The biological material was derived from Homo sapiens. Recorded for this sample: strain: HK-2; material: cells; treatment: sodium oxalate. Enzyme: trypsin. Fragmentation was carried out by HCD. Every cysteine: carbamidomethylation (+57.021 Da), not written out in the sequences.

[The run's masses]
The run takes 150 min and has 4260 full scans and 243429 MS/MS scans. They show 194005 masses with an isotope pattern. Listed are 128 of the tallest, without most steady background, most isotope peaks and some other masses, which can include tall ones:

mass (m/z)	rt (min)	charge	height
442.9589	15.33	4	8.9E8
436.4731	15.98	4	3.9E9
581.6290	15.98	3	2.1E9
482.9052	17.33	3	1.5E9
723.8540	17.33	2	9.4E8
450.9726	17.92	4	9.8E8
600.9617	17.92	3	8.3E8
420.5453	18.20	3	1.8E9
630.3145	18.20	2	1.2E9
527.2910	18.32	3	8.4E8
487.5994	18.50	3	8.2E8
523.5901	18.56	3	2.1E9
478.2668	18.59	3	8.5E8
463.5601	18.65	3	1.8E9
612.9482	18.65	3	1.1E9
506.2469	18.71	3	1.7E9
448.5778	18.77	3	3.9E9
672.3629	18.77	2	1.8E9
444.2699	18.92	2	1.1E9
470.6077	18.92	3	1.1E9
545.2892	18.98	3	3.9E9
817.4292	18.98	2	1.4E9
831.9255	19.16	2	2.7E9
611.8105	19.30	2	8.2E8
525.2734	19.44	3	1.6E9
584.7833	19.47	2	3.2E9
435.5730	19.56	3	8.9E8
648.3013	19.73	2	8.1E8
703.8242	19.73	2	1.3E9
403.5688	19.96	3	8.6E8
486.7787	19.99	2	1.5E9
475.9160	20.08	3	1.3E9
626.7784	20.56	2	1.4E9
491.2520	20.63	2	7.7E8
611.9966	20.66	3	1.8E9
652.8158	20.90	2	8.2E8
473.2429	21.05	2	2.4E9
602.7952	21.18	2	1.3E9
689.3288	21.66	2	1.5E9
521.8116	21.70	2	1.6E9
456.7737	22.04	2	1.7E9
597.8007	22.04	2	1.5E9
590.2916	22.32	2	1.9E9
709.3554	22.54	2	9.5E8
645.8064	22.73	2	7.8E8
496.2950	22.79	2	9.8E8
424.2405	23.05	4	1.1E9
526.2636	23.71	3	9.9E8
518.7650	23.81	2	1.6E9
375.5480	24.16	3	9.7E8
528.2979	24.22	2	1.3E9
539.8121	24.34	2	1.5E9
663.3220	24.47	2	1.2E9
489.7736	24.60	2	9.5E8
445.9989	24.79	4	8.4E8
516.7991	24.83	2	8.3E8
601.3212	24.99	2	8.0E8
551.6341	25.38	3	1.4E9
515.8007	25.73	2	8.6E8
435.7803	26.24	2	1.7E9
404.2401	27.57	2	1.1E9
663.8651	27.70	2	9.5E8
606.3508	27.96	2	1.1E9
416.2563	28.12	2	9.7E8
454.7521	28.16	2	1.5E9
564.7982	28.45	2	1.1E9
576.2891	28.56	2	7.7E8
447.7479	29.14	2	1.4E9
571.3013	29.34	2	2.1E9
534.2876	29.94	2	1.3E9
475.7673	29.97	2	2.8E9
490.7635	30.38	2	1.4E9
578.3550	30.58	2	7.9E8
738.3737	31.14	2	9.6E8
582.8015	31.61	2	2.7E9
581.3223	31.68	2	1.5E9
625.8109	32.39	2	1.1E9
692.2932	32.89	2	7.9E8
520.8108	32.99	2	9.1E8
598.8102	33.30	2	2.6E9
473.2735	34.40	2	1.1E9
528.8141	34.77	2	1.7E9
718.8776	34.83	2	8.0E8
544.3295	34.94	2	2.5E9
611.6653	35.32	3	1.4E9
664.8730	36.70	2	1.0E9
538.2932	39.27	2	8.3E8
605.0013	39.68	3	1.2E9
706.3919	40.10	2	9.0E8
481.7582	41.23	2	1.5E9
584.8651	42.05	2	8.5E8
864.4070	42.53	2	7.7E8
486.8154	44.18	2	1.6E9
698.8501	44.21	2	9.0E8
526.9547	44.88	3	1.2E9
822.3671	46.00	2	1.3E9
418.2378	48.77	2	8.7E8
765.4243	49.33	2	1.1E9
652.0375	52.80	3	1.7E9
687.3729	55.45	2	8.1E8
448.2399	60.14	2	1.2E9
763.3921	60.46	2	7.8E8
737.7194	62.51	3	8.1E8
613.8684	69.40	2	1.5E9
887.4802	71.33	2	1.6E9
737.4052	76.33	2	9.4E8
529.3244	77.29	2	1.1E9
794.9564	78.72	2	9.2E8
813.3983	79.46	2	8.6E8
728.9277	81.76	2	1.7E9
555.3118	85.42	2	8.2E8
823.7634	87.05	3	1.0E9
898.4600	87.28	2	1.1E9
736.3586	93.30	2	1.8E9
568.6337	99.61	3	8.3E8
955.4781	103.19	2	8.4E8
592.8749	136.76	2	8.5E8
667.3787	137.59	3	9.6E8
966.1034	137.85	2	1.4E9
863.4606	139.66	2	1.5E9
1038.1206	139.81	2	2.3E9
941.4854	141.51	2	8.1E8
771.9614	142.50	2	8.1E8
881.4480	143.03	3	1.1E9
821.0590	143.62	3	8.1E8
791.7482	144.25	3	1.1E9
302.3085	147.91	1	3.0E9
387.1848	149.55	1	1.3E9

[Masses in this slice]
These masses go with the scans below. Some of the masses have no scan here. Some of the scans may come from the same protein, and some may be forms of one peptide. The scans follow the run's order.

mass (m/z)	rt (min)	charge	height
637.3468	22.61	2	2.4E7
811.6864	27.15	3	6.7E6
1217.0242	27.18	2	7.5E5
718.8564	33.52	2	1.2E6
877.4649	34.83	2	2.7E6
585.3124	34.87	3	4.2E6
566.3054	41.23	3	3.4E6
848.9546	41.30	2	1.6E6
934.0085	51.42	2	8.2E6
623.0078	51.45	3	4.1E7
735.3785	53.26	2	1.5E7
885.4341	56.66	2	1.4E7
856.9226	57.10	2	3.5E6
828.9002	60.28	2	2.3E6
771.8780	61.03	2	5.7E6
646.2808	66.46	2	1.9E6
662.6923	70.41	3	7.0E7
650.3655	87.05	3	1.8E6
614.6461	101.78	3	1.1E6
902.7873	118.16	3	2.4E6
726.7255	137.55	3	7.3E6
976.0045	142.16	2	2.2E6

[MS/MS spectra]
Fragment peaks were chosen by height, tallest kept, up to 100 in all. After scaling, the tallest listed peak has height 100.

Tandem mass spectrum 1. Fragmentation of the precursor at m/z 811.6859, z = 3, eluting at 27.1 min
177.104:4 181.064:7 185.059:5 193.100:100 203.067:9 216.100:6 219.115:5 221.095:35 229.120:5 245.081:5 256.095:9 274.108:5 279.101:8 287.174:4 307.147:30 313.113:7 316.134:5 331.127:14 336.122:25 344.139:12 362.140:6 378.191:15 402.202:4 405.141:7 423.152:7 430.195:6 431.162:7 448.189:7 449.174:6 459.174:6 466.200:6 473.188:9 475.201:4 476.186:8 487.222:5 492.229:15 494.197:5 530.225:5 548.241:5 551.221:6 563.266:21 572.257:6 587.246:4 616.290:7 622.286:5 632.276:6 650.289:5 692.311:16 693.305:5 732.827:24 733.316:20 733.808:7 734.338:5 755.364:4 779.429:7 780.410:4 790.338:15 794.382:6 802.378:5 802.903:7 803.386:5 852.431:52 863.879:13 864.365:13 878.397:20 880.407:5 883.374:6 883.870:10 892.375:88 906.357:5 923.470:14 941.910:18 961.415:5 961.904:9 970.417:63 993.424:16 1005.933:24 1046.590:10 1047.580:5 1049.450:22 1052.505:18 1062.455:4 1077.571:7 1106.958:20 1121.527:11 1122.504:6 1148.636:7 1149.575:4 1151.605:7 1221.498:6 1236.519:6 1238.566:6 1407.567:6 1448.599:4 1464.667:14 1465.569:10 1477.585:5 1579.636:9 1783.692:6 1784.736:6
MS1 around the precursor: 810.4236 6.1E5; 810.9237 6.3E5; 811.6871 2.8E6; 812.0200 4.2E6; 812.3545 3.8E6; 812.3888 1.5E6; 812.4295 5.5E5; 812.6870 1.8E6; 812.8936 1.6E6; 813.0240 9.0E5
Interpreted peaks: [(307.147, "y(2) +CK"), (378.191, "y(3) +A"), (492.229, "y(4) +N"), (563.266, "y(5) +A"), (692.311, "y(6) +E"), (878.397, "y(7) +W"), (993.424, "y(8) +D"), (1121.527, "y(9) +K"), (1236.519, "y(10) +D"), (732.827, "y(13)++ +GGN"), (1579.636, "y(14) +D"), (790.338, "y(14)++"), (863.879, "y(15)++ +F"), (892.375, "y(16)++ +G"), (941.910, "y(17)++ +V"), (970.417, "y(18)++ +G"), (1005.933, "y(19)++ +A"), (1049.450, "y(20)++ +S"), (1106.958, "y(21)++ +D"), (221.095, "b(2) +GY"), (336.122, "b(3) +D"), (423.152, "b(4) +S"), (494.197, "b(5) +A"), (551.221, "b(6) +G"), (650.289, "b(7) +V"), (475.201, "y(4)-NH3"), (883.374, "y(16)-H2O++"), (883.870, "y(16)-NH3++"), (961.415, "y(18)-H2O++"), (961.904, "y(18)-NH3++"), (405.141, "b(4)-H2O"), (476.186, "b(5)-H2O"), (632.276, "b(7)-H2O"), (193.100, "a(2)"), (466.200, "a(5)"), (622.286, "a(7)"), (185.059, "int(DS-H2O)"), (203.067, "int(DS)"), (216.100, "int(SAG)"), (256.095, "int(DSA-H2O)"), (274.108, "int(DSA)"), (279.101, "int(YD)"), (316.134, "int(WE)"), (331.127, "int(DSAG)"), (431.162, "int(DWE)")]
Potential peptides:
- GYDSAGVGFDGGNDKDWEANACK: 99%
Protein: Glutamine--fructose-6-phosphate aminotransferase [isomerizing] 1 (GFPT1, Q06210)

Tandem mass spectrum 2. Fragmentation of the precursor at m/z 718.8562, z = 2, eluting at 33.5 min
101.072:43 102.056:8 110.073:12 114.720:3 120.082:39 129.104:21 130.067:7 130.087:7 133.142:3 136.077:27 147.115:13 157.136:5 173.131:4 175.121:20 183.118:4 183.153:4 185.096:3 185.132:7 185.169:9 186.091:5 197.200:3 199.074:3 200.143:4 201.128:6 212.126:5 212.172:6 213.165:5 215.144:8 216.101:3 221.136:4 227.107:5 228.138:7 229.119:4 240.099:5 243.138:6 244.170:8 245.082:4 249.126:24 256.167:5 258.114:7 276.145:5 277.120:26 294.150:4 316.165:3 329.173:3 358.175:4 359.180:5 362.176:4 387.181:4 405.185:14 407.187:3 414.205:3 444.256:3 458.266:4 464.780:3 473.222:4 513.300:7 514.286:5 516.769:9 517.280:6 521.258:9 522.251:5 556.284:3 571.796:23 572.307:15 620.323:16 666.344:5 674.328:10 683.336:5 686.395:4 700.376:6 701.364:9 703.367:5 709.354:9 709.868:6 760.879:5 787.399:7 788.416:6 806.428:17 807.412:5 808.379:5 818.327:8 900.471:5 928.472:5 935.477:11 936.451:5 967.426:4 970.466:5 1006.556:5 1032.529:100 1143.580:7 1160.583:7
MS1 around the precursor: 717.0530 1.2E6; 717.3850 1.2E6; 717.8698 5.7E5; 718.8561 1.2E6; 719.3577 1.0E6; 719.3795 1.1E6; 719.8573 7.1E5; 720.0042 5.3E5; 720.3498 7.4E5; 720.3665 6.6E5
Interpreted peaks: [(175.121, "y(1) +R"), (521.258, "y(4) +NTM"), (620.323, "y(5) +V"), (806.428, "y(7) +SV"), (935.477, "y(8) +E"), (1032.529, "y(9) +P"), (516.769, "y(9)++"), (1160.583, "y(10) +Q"), (277.120, "b(2) +FE"), (405.185, "b(3) +Q"), (788.416, "y(7)-H2O"), (1143.580, "y(10)-NH3"), (571.796, "y(10)-H2O++"), (249.126, "a(2)"), (101.072, "Q immonium"), (102.056, "E immonium"), (120.082, "F immonium")]
Potential peptides:
- FEQPESVVNTMR: 99%
Protein: Glutamine--fructose-6-phosphate aminotransferase [isomerizing] 1 (GFPT1, Q06210)

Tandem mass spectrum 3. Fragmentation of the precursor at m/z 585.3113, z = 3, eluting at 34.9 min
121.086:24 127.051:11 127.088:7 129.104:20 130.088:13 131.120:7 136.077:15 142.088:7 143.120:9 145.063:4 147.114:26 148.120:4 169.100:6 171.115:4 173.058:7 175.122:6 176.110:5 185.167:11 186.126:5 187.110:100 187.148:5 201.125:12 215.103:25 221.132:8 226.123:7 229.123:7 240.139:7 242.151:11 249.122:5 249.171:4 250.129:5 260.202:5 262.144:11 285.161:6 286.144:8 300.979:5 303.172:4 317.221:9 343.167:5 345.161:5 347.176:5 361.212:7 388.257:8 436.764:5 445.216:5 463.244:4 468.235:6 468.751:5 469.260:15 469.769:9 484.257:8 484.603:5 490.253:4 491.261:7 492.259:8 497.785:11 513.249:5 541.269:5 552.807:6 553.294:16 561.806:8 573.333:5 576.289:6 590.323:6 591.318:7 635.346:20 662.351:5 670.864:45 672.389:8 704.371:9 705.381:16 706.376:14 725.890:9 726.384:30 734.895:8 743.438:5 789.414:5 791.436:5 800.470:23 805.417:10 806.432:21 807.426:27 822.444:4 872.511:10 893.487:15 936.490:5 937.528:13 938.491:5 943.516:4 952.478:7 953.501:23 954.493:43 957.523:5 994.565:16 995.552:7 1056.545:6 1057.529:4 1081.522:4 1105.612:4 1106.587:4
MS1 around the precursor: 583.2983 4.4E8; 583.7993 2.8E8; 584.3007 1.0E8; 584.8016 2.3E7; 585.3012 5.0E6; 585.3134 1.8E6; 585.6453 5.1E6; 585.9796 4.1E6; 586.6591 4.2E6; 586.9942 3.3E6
Interpreted peaks: [(147.114, "y(1) +K"), (260.202, "y(2) +L"), (317.221, "y(3) +G"), (388.257, "y(4) +A"), (743.438, "y(8)"), (800.470, "y(9) +G"), (937.528, "y(10) +H"), (994.565, "y(11) +G"), (497.785, "y(11)++"), (561.806, "y(12)++ +Q"), (635.346, "y(13)++ +F"), (670.864, "y(14)++ +A"), (734.895, "y(15)++ +Q"), (791.436, "y(16)++ +L"), (173.058, "b(2) +GD"), (286.144, "b(3) +L"), (129.104, "y(1)-H2O"), (130.088, "y(1)-NH3"), (553.294, "y(12)-NH3++"), (662.351, "y(14)-NH3++"), (726.384, "y(15)-NH3++"), (145.063, "a(2)"), (242.151, "int(LAG)"), (347.176, "int(QAF)"), (148.120, "y(1) 13C")]
Potential peptides:
- GDLQAFQGHGAGNLAGLK: 99%
Protein: Amino acid transporter heavy chain SLC3A2 (SLC3A2, P08195)

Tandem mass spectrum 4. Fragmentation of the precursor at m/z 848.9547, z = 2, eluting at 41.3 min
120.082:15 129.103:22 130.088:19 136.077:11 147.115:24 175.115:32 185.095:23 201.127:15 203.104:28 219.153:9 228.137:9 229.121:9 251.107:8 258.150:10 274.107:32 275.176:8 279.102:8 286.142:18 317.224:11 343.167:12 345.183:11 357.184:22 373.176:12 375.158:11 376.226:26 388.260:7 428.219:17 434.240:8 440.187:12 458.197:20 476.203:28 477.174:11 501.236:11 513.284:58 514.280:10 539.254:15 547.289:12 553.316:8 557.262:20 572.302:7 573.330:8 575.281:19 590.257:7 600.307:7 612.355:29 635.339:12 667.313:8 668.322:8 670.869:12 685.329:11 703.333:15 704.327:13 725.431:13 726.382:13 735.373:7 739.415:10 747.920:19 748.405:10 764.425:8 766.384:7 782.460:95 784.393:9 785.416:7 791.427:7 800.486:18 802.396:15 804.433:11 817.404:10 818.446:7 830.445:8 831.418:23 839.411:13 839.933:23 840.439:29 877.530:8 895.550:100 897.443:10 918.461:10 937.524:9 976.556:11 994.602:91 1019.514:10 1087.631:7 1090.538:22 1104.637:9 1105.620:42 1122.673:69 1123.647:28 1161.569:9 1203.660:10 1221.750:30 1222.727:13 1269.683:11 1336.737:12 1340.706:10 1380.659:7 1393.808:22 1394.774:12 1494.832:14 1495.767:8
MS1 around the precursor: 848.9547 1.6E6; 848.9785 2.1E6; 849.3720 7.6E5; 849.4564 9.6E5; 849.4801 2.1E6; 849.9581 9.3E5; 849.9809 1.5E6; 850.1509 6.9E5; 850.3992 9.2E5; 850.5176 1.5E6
Against scan 3, the neutral mass is about 57.02 Da lighter. Shared peaks include that scan's y(1), y(3), y(4), y(10), y(13)++, y(14)++ and y(16)++. Shifted by that mass: that scan's b(3) to 229.121 (b(2) here).
Interpreted peaks: [(147.115, "y(1) +K"), (317.224, "y(3) +GL"), (388.260, "y(4) +A"), (937.524, "y(10)"), (1269.683, "y(13) +FQG"), (635.339, "y(13)++"), (1340.706, "y(14) +A"), (670.869, "y(14)++"), (791.427, "y(16)++ +LQ"), (229.121, "b(2) +DL"), (357.184, "b(3) +Q"), (428.219, "b(4) +A"), (575.281, "b(5) +F"), (703.333, "b(6) +Q"), (897.443, "b(8) +GH"), (1380.659, "b(14)"), (129.103, "y(1)-H2O"), (130.088, "y(1)-NH3"), (726.382, "y(15)-NH3++"), (557.262, "b(5)-H2O"), (685.329, "b(6)-H2O"), (590.257, "b(12)-NH3++"), (201.127, "a(2)"), (547.289, "a(5)"), (839.933, "prec-H2O++"), (840.439, "prec-NH3++"), (120.082, "F immonium")]
Potential peptides:
- DLQAFQGHGAGNLAGLK: 99%
Protein: Amino acid transporter heavy chain SLC3A2 (SLC3A2, P08195)

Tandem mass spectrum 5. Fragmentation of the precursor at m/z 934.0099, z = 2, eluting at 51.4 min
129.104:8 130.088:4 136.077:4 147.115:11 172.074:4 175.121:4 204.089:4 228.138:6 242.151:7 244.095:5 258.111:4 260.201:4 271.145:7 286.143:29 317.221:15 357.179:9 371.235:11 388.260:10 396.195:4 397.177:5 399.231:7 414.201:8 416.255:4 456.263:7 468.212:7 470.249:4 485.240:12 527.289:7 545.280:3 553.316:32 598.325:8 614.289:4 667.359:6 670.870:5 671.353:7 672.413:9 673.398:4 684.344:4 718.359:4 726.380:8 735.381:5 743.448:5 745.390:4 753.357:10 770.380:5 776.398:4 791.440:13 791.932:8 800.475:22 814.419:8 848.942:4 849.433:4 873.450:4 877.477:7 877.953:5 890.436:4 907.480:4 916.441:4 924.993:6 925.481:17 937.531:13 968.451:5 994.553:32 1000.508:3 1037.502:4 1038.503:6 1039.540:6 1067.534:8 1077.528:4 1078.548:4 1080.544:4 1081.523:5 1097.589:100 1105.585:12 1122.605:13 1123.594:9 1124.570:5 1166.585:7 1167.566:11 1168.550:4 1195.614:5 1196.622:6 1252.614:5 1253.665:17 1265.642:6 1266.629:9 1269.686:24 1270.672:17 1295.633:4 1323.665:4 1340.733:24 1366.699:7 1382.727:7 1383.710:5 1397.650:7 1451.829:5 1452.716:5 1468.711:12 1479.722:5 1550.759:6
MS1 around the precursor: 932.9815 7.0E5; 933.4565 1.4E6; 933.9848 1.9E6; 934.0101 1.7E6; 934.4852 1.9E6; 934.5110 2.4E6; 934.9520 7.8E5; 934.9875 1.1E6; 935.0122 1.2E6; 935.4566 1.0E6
Against scan 3, the neutral mass is about 113.09 Da heavier. The peaks in common include that scan's y(3), y(4), y(8), y(9), y(10), y(11), y(14)++ and y(16)++. Moved by the same mass: that scan's b(2) to 286.143 (b(3) here), b(3) to 399.231 (b(4) here).
Interpreted peaks: [(147.115, "y(1) +K"), (260.201, "y(2) +L"), (317.221, "y(3) +G"), (388.260, "y(4) +A"), (672.413, "y(7) +GNL"), (743.448, "y(8) +A"), (800.475, "y(9) +G"), (937.531, "y(10) +H"), (994.553, "y(11) +G"), (1122.605, "y(12) +Q"), (1269.686, "y(13) +F"), (1340.733, "y(14) +A"), (670.870, "y(14)++"), (791.440, "y(16)++ +LQ"), (848.942, "y(17)++ +D"), (877.477, "y(18)++ +G"), (286.143, "b(3) +IGD"), (399.231, "b(4) +L"), (527.289, "b(5) +Q"), (598.325, "b(6) +A"), (745.390, "b(7) +F"), (873.450, "b(8) +Q"), (1067.534, "b(10) +GH"), (1124.570, "b(11) +G"), (1195.614, "b(12) +A"), (1252.614, "b(13) +G"), (1479.722, "b(15) +NL"), (1550.759, "b(16) +A"), (129.104, "y(1)-H2O"), (130.088, "y(1)-NH3"), (371.235, "y(4)-NH3"), (1105.585, "y(12)-NH3"), (1323.665, "y(14)-NH3"), (726.380, "y(15)-NH3++"), (1039.540, "a(10)"), (924.993, "prec-H2O++"), (925.481, "prec-NH3++"), (172.074, "int(GN)"), (228.138, "int(NL)"), (242.151, "int(LQ)"), (357.179, "int(DLQ)"), (414.201, "int(GDLQ)"), (1196.622, "b(12) 13C")]
Potential peptides:
- IGDLQAFQGHGAGNLAGLK: 99%
Protein: Amino acid transporter heavy chain SLC3A2 (SLC3A2, P08195)

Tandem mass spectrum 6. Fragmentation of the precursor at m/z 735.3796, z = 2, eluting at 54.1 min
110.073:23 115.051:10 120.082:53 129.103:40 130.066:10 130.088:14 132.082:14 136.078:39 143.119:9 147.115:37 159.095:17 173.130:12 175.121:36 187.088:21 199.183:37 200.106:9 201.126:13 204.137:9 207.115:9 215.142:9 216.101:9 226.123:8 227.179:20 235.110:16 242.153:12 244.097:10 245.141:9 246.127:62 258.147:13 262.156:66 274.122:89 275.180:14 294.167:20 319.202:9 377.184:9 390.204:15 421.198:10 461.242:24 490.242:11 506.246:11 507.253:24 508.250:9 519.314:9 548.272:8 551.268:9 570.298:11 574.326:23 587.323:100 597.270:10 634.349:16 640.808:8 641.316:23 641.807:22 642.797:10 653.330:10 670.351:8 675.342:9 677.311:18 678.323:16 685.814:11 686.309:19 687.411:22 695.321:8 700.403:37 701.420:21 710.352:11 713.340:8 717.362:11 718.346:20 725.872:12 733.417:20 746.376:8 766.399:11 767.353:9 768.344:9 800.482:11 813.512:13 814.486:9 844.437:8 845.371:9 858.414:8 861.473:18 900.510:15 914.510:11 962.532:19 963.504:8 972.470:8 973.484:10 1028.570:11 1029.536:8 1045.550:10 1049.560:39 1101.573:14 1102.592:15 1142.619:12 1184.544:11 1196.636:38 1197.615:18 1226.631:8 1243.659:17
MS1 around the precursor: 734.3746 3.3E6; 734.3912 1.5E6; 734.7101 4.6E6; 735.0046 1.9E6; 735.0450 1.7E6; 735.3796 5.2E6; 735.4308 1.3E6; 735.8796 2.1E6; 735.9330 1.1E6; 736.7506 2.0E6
Interpreted peaks: [(147.115, "y(1) +K"), (319.202, "y(3) +AT"), (634.349, "y(6) +DTV"), (733.417, "y(7) +V"), (861.473, "y(8) +Q"), (962.532, "y(9) +T"), (1049.560, "y(10) +S"), (1196.636, "y(11) +F"), (274.122, "b(2) +SW"), (129.103, "y(1)-H2O"), (130.088, "y(1)-NH3"), (246.127, "a(2)"), (120.082, "F immonium"), (159.095, "W immonium")]
Potential peptides:
- SWFSTQVDTVATK: 99%
Protein: Amino acid transporter heavy chain SLC3A2 (SLC3A2, P08195)

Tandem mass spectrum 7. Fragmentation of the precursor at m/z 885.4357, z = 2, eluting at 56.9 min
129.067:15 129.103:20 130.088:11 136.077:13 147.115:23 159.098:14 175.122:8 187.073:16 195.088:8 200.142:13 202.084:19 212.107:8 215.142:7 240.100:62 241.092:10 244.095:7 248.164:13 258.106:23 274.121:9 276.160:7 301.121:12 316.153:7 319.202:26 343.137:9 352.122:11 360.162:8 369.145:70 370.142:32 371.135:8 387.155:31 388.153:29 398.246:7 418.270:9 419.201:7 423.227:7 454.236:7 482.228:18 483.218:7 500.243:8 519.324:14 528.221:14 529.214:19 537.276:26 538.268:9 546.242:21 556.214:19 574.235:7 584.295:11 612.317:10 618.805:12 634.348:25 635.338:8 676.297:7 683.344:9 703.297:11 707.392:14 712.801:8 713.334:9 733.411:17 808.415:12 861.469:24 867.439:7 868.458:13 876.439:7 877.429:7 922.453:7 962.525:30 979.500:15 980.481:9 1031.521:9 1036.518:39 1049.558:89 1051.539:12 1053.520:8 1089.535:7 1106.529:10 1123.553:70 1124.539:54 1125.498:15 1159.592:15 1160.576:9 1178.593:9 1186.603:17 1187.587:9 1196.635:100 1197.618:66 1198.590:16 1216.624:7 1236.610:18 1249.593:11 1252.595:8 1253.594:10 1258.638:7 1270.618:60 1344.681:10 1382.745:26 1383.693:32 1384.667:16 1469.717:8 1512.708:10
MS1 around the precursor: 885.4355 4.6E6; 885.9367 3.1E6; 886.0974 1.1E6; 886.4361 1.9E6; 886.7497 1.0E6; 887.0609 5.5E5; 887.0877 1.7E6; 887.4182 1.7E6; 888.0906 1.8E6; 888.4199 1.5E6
Relative to scan 6, the neutral mass is about 300.11 Da heavier. The peaks in common include scan 6's y(1), y(3), y(6), y(7), y(8), y(9), y(10) and y(11). Shifted by that mass: that scan's b(2) to 574.235 (b(5) here).
Interpreted peaks: [(147.115, "y(1) +K"), (248.164, "y(2) +T"), (319.202, "y(3) +A"), (418.270, "y(4) +V"), (519.324, "y(5) +T"), (634.348, "y(6) +D"), (733.411, "y(7) +V"), (861.469, "y(8) +Q"), (962.525, "y(9) +T"), (1049.558, "y(10) +S"), (1196.635, "y(11) +F"), (1469.717, "y(13) +SW"), (187.073, "b(2) +GE"), (301.121, "b(3) +N"), (388.153, "b(4) +S"), (574.235, "b(5) +W"), (129.103, "y(1)-H2O"), (130.088, "y(1)-NH3"), (683.344, "y(12)-NH3++"), (370.142, "b(4)-H2O"), (556.214, "b(5)-H2O"), (703.297, "b(6)-H2O"), (876.439, "prec-H2O++"), (316.153, "int(VDT)")]
Potential peptides:
- GENSWFSTQVDTVATK: 99%
Protein: Amino acid transporter heavy chain SLC3A2 (SLC3A2, P08195)

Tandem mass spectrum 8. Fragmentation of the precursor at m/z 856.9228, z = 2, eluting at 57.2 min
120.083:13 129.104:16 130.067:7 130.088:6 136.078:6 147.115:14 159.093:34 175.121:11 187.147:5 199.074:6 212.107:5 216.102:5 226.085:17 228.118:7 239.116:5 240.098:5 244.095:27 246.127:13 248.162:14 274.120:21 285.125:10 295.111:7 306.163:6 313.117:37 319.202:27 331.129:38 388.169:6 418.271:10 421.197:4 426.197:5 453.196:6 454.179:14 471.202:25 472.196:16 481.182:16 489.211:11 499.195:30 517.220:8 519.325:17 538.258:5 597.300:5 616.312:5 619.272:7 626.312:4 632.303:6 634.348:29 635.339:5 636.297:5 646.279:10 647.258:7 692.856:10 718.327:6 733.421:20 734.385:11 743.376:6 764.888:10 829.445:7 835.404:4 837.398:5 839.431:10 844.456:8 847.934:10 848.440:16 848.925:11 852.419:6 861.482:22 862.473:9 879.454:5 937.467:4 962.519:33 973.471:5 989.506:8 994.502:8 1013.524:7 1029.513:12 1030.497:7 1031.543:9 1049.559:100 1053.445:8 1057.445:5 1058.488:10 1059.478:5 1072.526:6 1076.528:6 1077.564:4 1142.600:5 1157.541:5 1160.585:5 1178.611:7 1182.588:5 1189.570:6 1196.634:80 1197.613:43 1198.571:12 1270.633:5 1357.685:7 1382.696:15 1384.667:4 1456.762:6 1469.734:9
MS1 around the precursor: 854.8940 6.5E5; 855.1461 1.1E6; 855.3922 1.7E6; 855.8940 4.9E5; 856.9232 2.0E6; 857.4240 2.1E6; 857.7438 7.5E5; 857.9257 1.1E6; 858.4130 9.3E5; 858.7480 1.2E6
Against scan 7, this peptide measures about 57.03 Da lighter. Shared peaks include that scan's y(5), y(6), y(7), y(8), y(9), y(10), y(11) and y(13). Moved by the same mass: that scan's b(3) to 244.095 (b(2) here), b(4) to 331.129 (b(3) here), b(5) to 517.220 (b(4) here).
Interpreted peaks: [(147.115, "y(1) +K"), (248.162, "y(2) +T"), (319.202, "y(3) +A"), (418.271, "y(4) +V"), (519.325, "y(5) +T"), (634.348, "y(6) +D"), (733.421, "y(7) +V"), (861.482, "y(8) +Q"), (962.519, "y(9) +T"), (1049.559, "y(10) +S"), (1196.634, "y(11) +F"), (1382.696, "y(12) +W"), (1469.734, "y(13) +S"), (244.095, "b(2) +EN"), (331.129, "b(3) +S"), (517.220, "b(4) +W"), (129.104, "y(1)-H2O"), (130.088, "y(1)-NH3"), (844.456, "y(8)-NH3"), (1031.543, "y(10)-H2O"), (1178.611, "y(11)-H2O"), (226.085, "b(2)-H2O"), (313.117, "b(3)-H2O"), (499.195, "b(4)-H2O"), (646.279, "b(5)-H2O"), (647.258, "b(5)-NH3"), (216.102, "a(2)"), (489.211, "a(4)"), (246.127, "int(SW-CO)"), (274.120, "int(SW)"), (388.169, "int(NSW)"), (120.083, "F immonium"), (159.093, "W immonium")]
Potential peptides:
- ENSWFSTQVDTVATK: 99%
Protein: Amino acid transporter heavy chain SLC3A2 (SLC3A2, P08195)

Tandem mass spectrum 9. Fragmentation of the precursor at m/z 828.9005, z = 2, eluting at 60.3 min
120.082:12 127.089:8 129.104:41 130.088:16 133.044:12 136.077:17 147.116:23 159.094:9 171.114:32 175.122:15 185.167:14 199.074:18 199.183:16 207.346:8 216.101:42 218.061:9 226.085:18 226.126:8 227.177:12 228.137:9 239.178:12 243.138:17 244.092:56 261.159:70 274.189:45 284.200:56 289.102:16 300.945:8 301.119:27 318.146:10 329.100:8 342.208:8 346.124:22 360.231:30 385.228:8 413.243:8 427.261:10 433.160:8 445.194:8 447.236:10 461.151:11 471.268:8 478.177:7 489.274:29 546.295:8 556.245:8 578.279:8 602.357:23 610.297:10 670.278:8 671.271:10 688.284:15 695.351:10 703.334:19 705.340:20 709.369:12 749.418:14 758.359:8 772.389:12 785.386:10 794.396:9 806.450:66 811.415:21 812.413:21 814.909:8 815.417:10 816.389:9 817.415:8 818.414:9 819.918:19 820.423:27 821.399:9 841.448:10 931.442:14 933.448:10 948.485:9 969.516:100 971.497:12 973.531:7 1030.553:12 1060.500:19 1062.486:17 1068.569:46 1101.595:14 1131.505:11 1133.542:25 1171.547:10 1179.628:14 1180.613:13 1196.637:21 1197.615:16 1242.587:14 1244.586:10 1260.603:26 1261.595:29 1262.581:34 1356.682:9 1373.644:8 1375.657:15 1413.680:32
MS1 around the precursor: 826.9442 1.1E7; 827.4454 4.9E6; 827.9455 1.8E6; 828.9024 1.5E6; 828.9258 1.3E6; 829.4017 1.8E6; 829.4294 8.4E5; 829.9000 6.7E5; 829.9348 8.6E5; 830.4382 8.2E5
Interpreted peaks: [(147.116, "y(1) +K"), (261.159, "y(2) +N"), (360.231, "y(3) +V"), (489.274, "y(4) +E"), (602.357, "y(5) +L"), (749.418, "y(6) +F"), (806.450, "y(7) +G"), (969.516, "y(8) +Y"), (1068.569, "y(9) +V"), (1196.637, "y(10) +Q"), (1356.682, "y(11) +C"), (1413.680, "y(12) +G"), (244.092, "b(2) +NE"), (301.119, "b(3) +G"), (461.151, "b(4) +C"), (688.284, "b(6) +QV"), (129.104, "y(1)-H2O"), (130.088, "y(1)-NH3"), (471.268, "y(4)-H2O"), (1179.628, "y(10)-NH3"), (226.085, "b(2)-H2O"), (670.278, "b(6)-H2O"), (216.101, "a(2)"), (342.208, "int(LEV)"), (346.124, "int(GCQ)"), (445.194, "int(GCQV)"), (120.082, "F immonium"), (133.044, "C(cam) immonium"), (136.077, "Y immonium")]
Potential peptides:
- NEGCQVYGFLEVNK: 99%
Protein: Endoplasmic reticulum-Golgi intermediate compartment protein 3 (ERGIC3, Q9Y282)

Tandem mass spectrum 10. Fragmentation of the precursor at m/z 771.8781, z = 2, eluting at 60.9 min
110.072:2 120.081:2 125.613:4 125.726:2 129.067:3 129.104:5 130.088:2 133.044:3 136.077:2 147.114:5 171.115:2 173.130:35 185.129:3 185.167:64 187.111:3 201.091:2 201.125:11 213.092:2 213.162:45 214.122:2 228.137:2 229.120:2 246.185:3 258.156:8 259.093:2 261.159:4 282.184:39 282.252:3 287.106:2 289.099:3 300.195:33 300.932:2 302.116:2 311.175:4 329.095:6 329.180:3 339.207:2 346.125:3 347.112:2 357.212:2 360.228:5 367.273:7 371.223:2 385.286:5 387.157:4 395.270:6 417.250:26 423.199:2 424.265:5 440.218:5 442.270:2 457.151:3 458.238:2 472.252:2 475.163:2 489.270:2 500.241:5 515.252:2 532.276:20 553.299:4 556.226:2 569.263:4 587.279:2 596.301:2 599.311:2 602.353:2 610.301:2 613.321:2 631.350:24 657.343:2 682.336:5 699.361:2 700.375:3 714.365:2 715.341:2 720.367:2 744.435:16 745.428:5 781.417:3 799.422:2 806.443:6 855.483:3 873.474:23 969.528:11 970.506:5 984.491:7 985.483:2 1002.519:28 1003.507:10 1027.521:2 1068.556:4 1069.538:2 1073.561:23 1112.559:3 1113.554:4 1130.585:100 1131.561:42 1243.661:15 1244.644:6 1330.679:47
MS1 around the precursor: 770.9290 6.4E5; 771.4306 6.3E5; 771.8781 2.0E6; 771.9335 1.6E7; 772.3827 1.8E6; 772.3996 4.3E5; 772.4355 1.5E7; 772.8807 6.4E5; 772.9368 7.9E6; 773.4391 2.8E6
Against scan 9, the neutral mass is about 114.04 Da lighter. Shared peaks include that scan's y(1), y(2), y(3), y(4), y(5) and y(7).
Interpreted peaks: [(147.114, "y(1) +K"), (261.159, "y(2) +N"), (360.228, "y(3) +V"), (489.270, "y(4) +E"), (602.353, "y(5) +L"), (806.443, "y(7) +GF"), (475.163, "b(4)"), (129.104, "y(1)-H2O"), (130.088, "y(1)-NH3"), (329.095, "b(3)-H2O"), (457.151, "b(4)-H2O"), (556.226, "b(5)-H2O"), (120.081, "F immonium"), (133.044, "C(cam) immonium"), (136.077, "Y immonium")]
Potential peptides:
- EGCQVYGFLEVNK: 75%
Protein: Endoplasmic reticulum-Golgi intermediate compartment protein 3 (ERGIC3, Q9Y282), if the peptide is right

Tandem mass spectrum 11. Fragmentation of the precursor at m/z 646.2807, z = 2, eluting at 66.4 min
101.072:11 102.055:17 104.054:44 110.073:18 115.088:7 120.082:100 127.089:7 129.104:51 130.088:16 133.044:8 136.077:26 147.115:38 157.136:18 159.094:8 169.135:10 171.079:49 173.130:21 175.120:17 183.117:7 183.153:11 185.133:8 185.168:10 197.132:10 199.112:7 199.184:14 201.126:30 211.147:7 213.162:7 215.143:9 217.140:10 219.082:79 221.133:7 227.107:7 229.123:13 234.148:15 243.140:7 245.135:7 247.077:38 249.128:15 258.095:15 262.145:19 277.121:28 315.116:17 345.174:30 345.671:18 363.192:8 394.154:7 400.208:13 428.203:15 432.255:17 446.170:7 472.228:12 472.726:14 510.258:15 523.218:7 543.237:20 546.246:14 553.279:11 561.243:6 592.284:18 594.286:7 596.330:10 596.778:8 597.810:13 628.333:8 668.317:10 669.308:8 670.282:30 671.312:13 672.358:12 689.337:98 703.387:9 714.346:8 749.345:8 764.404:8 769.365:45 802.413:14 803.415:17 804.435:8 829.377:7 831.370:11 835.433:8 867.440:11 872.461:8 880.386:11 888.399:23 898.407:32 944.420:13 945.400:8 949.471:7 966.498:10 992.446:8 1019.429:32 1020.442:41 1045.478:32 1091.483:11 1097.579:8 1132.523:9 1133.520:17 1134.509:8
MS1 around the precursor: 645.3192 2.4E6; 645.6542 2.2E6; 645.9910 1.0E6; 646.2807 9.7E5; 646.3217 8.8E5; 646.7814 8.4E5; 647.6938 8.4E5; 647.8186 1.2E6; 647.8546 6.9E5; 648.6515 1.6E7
Interpreted peaks: [(147.115, "y(1) +K"), (234.148, "y(2) +S"), (363.192, "y(3) +E"), (510.258, "y(4) +F"), (769.365, "y(6) +VC"), (898.407, "y(7) +E"), (1045.478, "y(8) +F"), (247.077, "b(2) +DM"), (129.104, "y(1)-H2O"), (130.088, "y(1)-NH3"), (880.386, "y(7)-H2O"), (219.082, "a(2)"), (102.055, "E immonium"), (104.054, "M immonium"), (120.082, "F immonium"), (133.044, "C(cam) immonium")]
Potential peptides:
- DMFEVCFESK: 99%
Protein: Transmembrane emp24 domain-containing protein 10 (TMED10, P49755)

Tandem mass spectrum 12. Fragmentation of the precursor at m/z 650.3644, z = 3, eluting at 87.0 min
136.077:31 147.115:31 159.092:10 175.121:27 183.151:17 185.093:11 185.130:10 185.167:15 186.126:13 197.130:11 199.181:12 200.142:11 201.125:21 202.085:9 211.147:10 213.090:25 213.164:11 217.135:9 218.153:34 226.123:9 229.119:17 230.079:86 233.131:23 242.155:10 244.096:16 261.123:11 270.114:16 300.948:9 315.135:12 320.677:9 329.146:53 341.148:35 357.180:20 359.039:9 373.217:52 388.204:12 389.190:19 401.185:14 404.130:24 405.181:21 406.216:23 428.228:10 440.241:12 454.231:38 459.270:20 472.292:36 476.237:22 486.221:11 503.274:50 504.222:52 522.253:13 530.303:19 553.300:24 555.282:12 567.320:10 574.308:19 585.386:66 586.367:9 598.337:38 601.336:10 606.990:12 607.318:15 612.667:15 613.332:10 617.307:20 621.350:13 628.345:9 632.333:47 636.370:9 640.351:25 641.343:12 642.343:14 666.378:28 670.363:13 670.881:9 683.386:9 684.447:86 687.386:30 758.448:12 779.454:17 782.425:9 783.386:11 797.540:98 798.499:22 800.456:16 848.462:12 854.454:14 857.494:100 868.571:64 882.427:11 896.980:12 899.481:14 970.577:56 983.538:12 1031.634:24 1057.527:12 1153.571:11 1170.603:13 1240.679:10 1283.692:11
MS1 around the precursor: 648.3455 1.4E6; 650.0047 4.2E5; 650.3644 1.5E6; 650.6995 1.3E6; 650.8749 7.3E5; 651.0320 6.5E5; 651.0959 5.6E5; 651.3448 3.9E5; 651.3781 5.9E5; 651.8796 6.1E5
Interpreted peaks: [(147.115, "y(1) +K"), (218.153, "y(2) +A"), (503.274, "y(5) +GVE"), (640.351, "y(6) +H"), (320.677, "y(6)++"), (1057.527, "y(9) +DMK(carb)"), (1170.603, "y(10) +L"), (1283.692, "y(11) +I"), (642.343, "y(11)++"), (612.667, "y(16)+++"), (211.147, "b(2) +IP"), (454.231, "b(4) +DQ"), (567.320, "b(5) +L"), (666.378, "b(6) +V"), (779.454, "b(7) +I"), (200.142, "y(2)-H2O"), (201.125, "y(2)-NH3"), (1153.571, "y(10)-NH3"), (183.151, "a(2)")]
Potential peptides:
- IPDQLVILDMK(carb)HGVEAK: 80%
Protein: Transmembrane emp24 domain-containing protein 10 (TMED10, P49755), if the peptide is right

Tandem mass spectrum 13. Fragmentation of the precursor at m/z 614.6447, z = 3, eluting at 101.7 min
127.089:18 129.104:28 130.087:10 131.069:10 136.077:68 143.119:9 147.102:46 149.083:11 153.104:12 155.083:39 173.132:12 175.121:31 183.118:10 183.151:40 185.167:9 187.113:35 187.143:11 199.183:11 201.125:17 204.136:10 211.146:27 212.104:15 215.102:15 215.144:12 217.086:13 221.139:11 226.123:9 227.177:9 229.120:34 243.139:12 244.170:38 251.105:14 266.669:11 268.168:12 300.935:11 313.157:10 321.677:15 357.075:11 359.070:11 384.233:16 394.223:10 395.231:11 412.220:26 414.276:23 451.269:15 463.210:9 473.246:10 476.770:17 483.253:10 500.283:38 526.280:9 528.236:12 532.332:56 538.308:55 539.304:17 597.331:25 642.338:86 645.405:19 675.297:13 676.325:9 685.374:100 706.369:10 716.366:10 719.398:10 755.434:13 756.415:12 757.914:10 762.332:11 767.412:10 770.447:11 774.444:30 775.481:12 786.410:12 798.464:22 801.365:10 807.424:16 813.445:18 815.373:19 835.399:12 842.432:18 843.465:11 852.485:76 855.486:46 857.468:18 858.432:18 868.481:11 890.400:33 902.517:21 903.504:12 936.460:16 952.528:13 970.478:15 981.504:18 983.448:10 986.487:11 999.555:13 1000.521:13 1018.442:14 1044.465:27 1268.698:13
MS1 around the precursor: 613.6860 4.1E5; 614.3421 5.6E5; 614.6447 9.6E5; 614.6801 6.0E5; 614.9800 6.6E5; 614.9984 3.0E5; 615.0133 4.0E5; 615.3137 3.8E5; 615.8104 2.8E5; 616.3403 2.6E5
Interpreted peaks: [(175.121, "y(1) +R"), (451.269, "y(3) +YI"), (538.308, "y(4) +S"), (685.374, "y(5) +F"), (798.464, "y(6) +L"), (855.486, "y(7) +G"), (952.528, "y(8) +P"), (476.770, "y(8)++"), (528.236, "b(5)"), (675.297, "b(6) +F"), (762.332, "b(7) +S"), (890.400, "b(9) +AG"), (1044.465, "b(11) +PG"), (212.104, "int(GPG)"), (226.123, "int(AGP)"), (268.168, "int(PGL)"), (313.157, "int(SAGP)"), (136.077, "Y immonium")]
Potential peptides:
- GDFHAFSAGPGLFSYIR: 99%
Protein: Amino acid transporter heavy chain SLC3A2 (SLC3A2, P08195)

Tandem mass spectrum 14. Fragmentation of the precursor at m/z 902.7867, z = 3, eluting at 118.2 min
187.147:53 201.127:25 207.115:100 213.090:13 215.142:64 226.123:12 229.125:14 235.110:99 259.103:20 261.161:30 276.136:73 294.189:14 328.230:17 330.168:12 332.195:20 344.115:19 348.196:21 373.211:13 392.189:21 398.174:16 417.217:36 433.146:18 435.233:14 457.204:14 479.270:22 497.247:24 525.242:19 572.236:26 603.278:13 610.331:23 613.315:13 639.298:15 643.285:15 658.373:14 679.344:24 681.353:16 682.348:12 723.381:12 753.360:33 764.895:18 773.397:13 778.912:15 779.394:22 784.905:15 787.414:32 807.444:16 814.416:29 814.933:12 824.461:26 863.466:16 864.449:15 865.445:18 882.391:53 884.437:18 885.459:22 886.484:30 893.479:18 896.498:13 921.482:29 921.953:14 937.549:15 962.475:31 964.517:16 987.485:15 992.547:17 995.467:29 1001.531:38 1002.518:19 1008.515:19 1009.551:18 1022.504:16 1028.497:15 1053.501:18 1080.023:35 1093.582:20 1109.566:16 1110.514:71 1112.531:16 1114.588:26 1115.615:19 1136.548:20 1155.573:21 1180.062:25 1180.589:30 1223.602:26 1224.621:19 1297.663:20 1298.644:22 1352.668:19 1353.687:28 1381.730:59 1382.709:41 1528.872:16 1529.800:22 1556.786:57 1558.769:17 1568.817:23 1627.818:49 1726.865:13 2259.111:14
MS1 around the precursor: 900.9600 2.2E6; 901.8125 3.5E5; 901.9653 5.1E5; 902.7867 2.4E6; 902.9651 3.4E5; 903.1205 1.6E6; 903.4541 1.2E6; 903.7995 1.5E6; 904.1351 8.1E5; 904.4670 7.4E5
Interpreted peaks: [(294.189, "y(2) +FK"), (261.161, "y(4)++ +NL"), (658.373, "y(5) +H"), (787.414, "y(6) +E"), (886.484, "y(7) +V"), (1001.531, "y(8) +D"), (1114.588, "y(9) +L"), (1556.786, "y(13)"), (1627.818, "y(14) +A"), (814.416, "y(14)++"), (1726.865, "y(15) +V"), (1022.504, "y(18)++ +AMD"), (1080.023, "y(19)++ +D"), (1136.548, "y(20)++ +I"), (1180.062, "y(21)++ +S"), (235.110, "b(2) +AY"), (348.196, "b(3) +L"), (435.233, "y(7)-NH3++"), (613.315, "y(10)-NH3++"), (1353.687, "y(11)-NH3"), (417.217, "b(4)-H2O"), (207.115, "a(2)"), (433.146, "int(DAMD)")]
Potential peptides:
- AYLSIDAMDVAGEQQLDVEHNLFK: 99%
Protein: Endoplasmic reticulum-Golgi intermediate compartment protein 3 (ERGIC3, Q9Y282)

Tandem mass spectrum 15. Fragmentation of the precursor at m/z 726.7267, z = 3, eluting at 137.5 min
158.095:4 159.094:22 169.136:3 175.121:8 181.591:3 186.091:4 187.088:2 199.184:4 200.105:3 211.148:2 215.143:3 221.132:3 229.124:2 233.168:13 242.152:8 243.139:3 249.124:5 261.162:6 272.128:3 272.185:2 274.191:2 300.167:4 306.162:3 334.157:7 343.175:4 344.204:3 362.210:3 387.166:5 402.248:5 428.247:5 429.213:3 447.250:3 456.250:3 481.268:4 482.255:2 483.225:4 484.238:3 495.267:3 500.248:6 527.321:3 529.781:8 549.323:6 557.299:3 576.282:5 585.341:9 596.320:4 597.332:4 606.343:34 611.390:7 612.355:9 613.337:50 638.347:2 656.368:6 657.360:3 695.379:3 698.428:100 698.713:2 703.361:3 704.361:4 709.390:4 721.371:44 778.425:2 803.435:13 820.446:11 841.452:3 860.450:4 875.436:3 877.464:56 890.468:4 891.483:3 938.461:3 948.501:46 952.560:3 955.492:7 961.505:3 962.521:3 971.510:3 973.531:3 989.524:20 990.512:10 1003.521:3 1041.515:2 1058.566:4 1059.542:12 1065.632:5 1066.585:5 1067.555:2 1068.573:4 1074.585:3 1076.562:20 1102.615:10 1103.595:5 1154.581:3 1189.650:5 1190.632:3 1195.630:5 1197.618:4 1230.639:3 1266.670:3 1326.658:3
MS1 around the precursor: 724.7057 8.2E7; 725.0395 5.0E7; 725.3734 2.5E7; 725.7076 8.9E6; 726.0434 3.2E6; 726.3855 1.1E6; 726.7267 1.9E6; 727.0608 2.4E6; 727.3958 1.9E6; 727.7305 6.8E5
Interpreted peaks: [(175.121, "y(1) +R"), (274.191, "y(2) +V"), (402.248, "y(3) +Q"), (549.323, "y(4) +F"), (606.343, "y(5) +G"), (721.371, "y(6) +D"), (820.446, "y(7) +V"), (877.464, "y(8) +G"), (948.501, "y(9) +A"), (1076.562, "y(10) +Q"), (1189.650, "y(11) +L"), (527.321, "b(5)"), (656.368, "b(6) +E"), (803.435, "b(7) +F"), (989.524, "b(8) +W"), (495.267, "b(8)++"), (1102.615, "b(9) +L"), (158.095, "y(1)-NH3"), (703.361, "y(6)-H2O"), (860.450, "y(8)-NH3"), (1058.566, "y(10)-H2O"), (1059.542, "y(10)-NH3"), (529.781, "y(10)-H2O++"), (211.148, "b(2)-NH3"), (971.510, "b(8)-H2O"), (200.105, "int(QA)"), (215.143, "int(LE-CO)"), (242.152, "int(LQ)"), (243.139, "int(LE)"), (272.128, "int(GVD)"), (306.162, "int(FW-CO)"), (334.157, "int(FW)"), (159.094, "W immonium")]
Potential peptides:
- VKDALEFWLQAGVDGFQVR: 99%
Protein: Amino acid transporter heavy chain SLC3A2 (SLC3A2, P08195)

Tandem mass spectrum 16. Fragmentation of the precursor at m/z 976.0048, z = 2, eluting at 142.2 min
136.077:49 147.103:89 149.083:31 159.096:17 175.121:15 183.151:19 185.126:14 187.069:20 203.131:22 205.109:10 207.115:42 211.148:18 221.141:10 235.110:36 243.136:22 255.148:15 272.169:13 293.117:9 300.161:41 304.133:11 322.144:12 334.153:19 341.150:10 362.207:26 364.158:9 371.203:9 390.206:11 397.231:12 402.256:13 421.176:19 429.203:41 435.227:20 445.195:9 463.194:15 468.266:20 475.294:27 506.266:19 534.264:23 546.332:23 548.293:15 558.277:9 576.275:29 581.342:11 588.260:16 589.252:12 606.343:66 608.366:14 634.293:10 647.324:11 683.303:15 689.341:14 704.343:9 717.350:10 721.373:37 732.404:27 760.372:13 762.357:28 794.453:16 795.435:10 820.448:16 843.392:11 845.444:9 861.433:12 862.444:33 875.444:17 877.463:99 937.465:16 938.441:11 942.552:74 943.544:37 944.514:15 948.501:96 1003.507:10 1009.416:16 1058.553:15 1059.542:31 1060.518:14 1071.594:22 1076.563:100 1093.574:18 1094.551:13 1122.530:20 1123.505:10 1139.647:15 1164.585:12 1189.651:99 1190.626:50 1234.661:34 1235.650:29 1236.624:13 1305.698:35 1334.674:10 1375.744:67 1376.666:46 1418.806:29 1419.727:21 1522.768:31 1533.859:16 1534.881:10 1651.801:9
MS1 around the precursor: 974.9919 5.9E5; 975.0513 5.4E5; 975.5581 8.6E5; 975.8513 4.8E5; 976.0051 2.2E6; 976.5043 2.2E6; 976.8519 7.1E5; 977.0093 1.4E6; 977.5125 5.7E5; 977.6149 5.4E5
Against scan 15, this peptide measures about 227.16 Da lighter. Shared peaks include that scan's y(3), y(5), y(6), y(7), y(8), y(9), y(10) and y(11). Shifted by that mass: that scan's b(5) to 300.161 (b(3) here), b(6) to 429.203 (b(4) here), b(7) to 576.275 (b(5) here), b(8) to 762.357 (b(6) here), b(9) to 875.444 (b(7) here).
Interpreted peaks: [(175.121, "y(1) +R"), (402.256, "y(3) +QV"), (606.343, "y(5) +GF"), (721.373, "y(6) +D"), (820.448, "y(7) +V"), (877.463, "y(8) +G"), (948.501, "y(9) +A"), (1076.563, "y(10) +Q"), (1189.651, "y(11) +L"), (1375.744, "y(12) +W"), (300.161, "b(3) +DAL"), (429.203, "b(4) +E"), (576.275, "b(5) +F"), (762.357, "b(6) +W"), (875.444, "b(7) +L"), (1003.507, "b(8) +Q"), (704.343, "y(6)-NH3"), (1058.553, "y(10)-H2O"), (1059.542, "y(10)-NH3"), (390.206, "int(LEF)"), (159.096, "W immonium")]
Potential peptides:
- DALEFWLQAGVDGFQVR: 99%
Protein: Amino acid transporter heavy chain SLC3A2 (SLC3A2, P08195)

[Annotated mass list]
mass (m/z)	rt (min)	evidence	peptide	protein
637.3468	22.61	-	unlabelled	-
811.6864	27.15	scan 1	GYDSAGVGFDGGNDKDWEANACK	GFPT1
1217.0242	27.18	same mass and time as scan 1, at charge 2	GYDSAGVGFDGGNDKDWEANACK	GFPT1
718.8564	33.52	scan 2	FEQPESVVNTMR	GFPT1
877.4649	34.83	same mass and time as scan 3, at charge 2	GDLQAFQGHGAGNLAGLK	SLC3A2
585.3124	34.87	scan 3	GDLQAFQGHGAGNLAGLK	SLC3A2
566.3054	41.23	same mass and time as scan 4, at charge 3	DLQAFQGHGAGNLAGLK	SLC3A2
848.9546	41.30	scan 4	DLQAFQGHGAGNLAGLK	SLC3A2
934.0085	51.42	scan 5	IGDLQAFQGHGAGNLAGLK	SLC3A2
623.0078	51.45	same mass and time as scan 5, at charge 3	IGDLQAFQGHGAGNLAGLK	SLC3A2
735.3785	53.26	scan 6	SWFSTQVDTVATK	SLC3A2
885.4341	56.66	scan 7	GENSWFSTQVDTVATK	SLC3A2
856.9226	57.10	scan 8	ENSWFSTQVDTVATK	SLC3A2
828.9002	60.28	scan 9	NEGCQVYGFLEVNK	ERGIC3
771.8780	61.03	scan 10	EGCQVYGFLEVNK (uncertain)	ERGIC3, if the peptide is right
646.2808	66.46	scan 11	DMFEVCFESK	TMED10
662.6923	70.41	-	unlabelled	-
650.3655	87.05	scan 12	IPDQLVILDMK(carb)HGVEAK (uncertain)	TMED10, if the peptide is right
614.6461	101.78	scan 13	GDFHAFSAGPGLFSYIR	SLC3A2
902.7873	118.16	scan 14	AYLSIDAMDVAGEQQLDVEHNLFK	ERGIC3
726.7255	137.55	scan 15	VKDALEFWLQAGVDGFQVR	SLC3A2
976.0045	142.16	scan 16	DALEFWLQAGVDGFQVR	SLC3A2

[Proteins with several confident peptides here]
- Scans 1 and 2: 2 peptides of Glutamine--fructose-6-phosphate aminotransferase [isomerizing] 1 (GFPT1, Q06210). These scans cover residues 34-56 and 348-359 of its 699 residues.
- Scans 3, 4, 5, 6, 7, 8, 13, 15 and 16: 9 peptides of Amino acid transporter heavy chain SLC3A2 (SLC3A2, P08195). These scans cover residues 227-245, 314-348 and 539-555 of its 630 residues.
- Scans 9 and 14: 2 peptides of Endoplasmic reticulum-Golgi intermediate compartment protein 3 (ERGIC3, Q9Y282). These scans cover residues 82-105 and 196-209 of its 383 residues. Scan 10 may belong here too.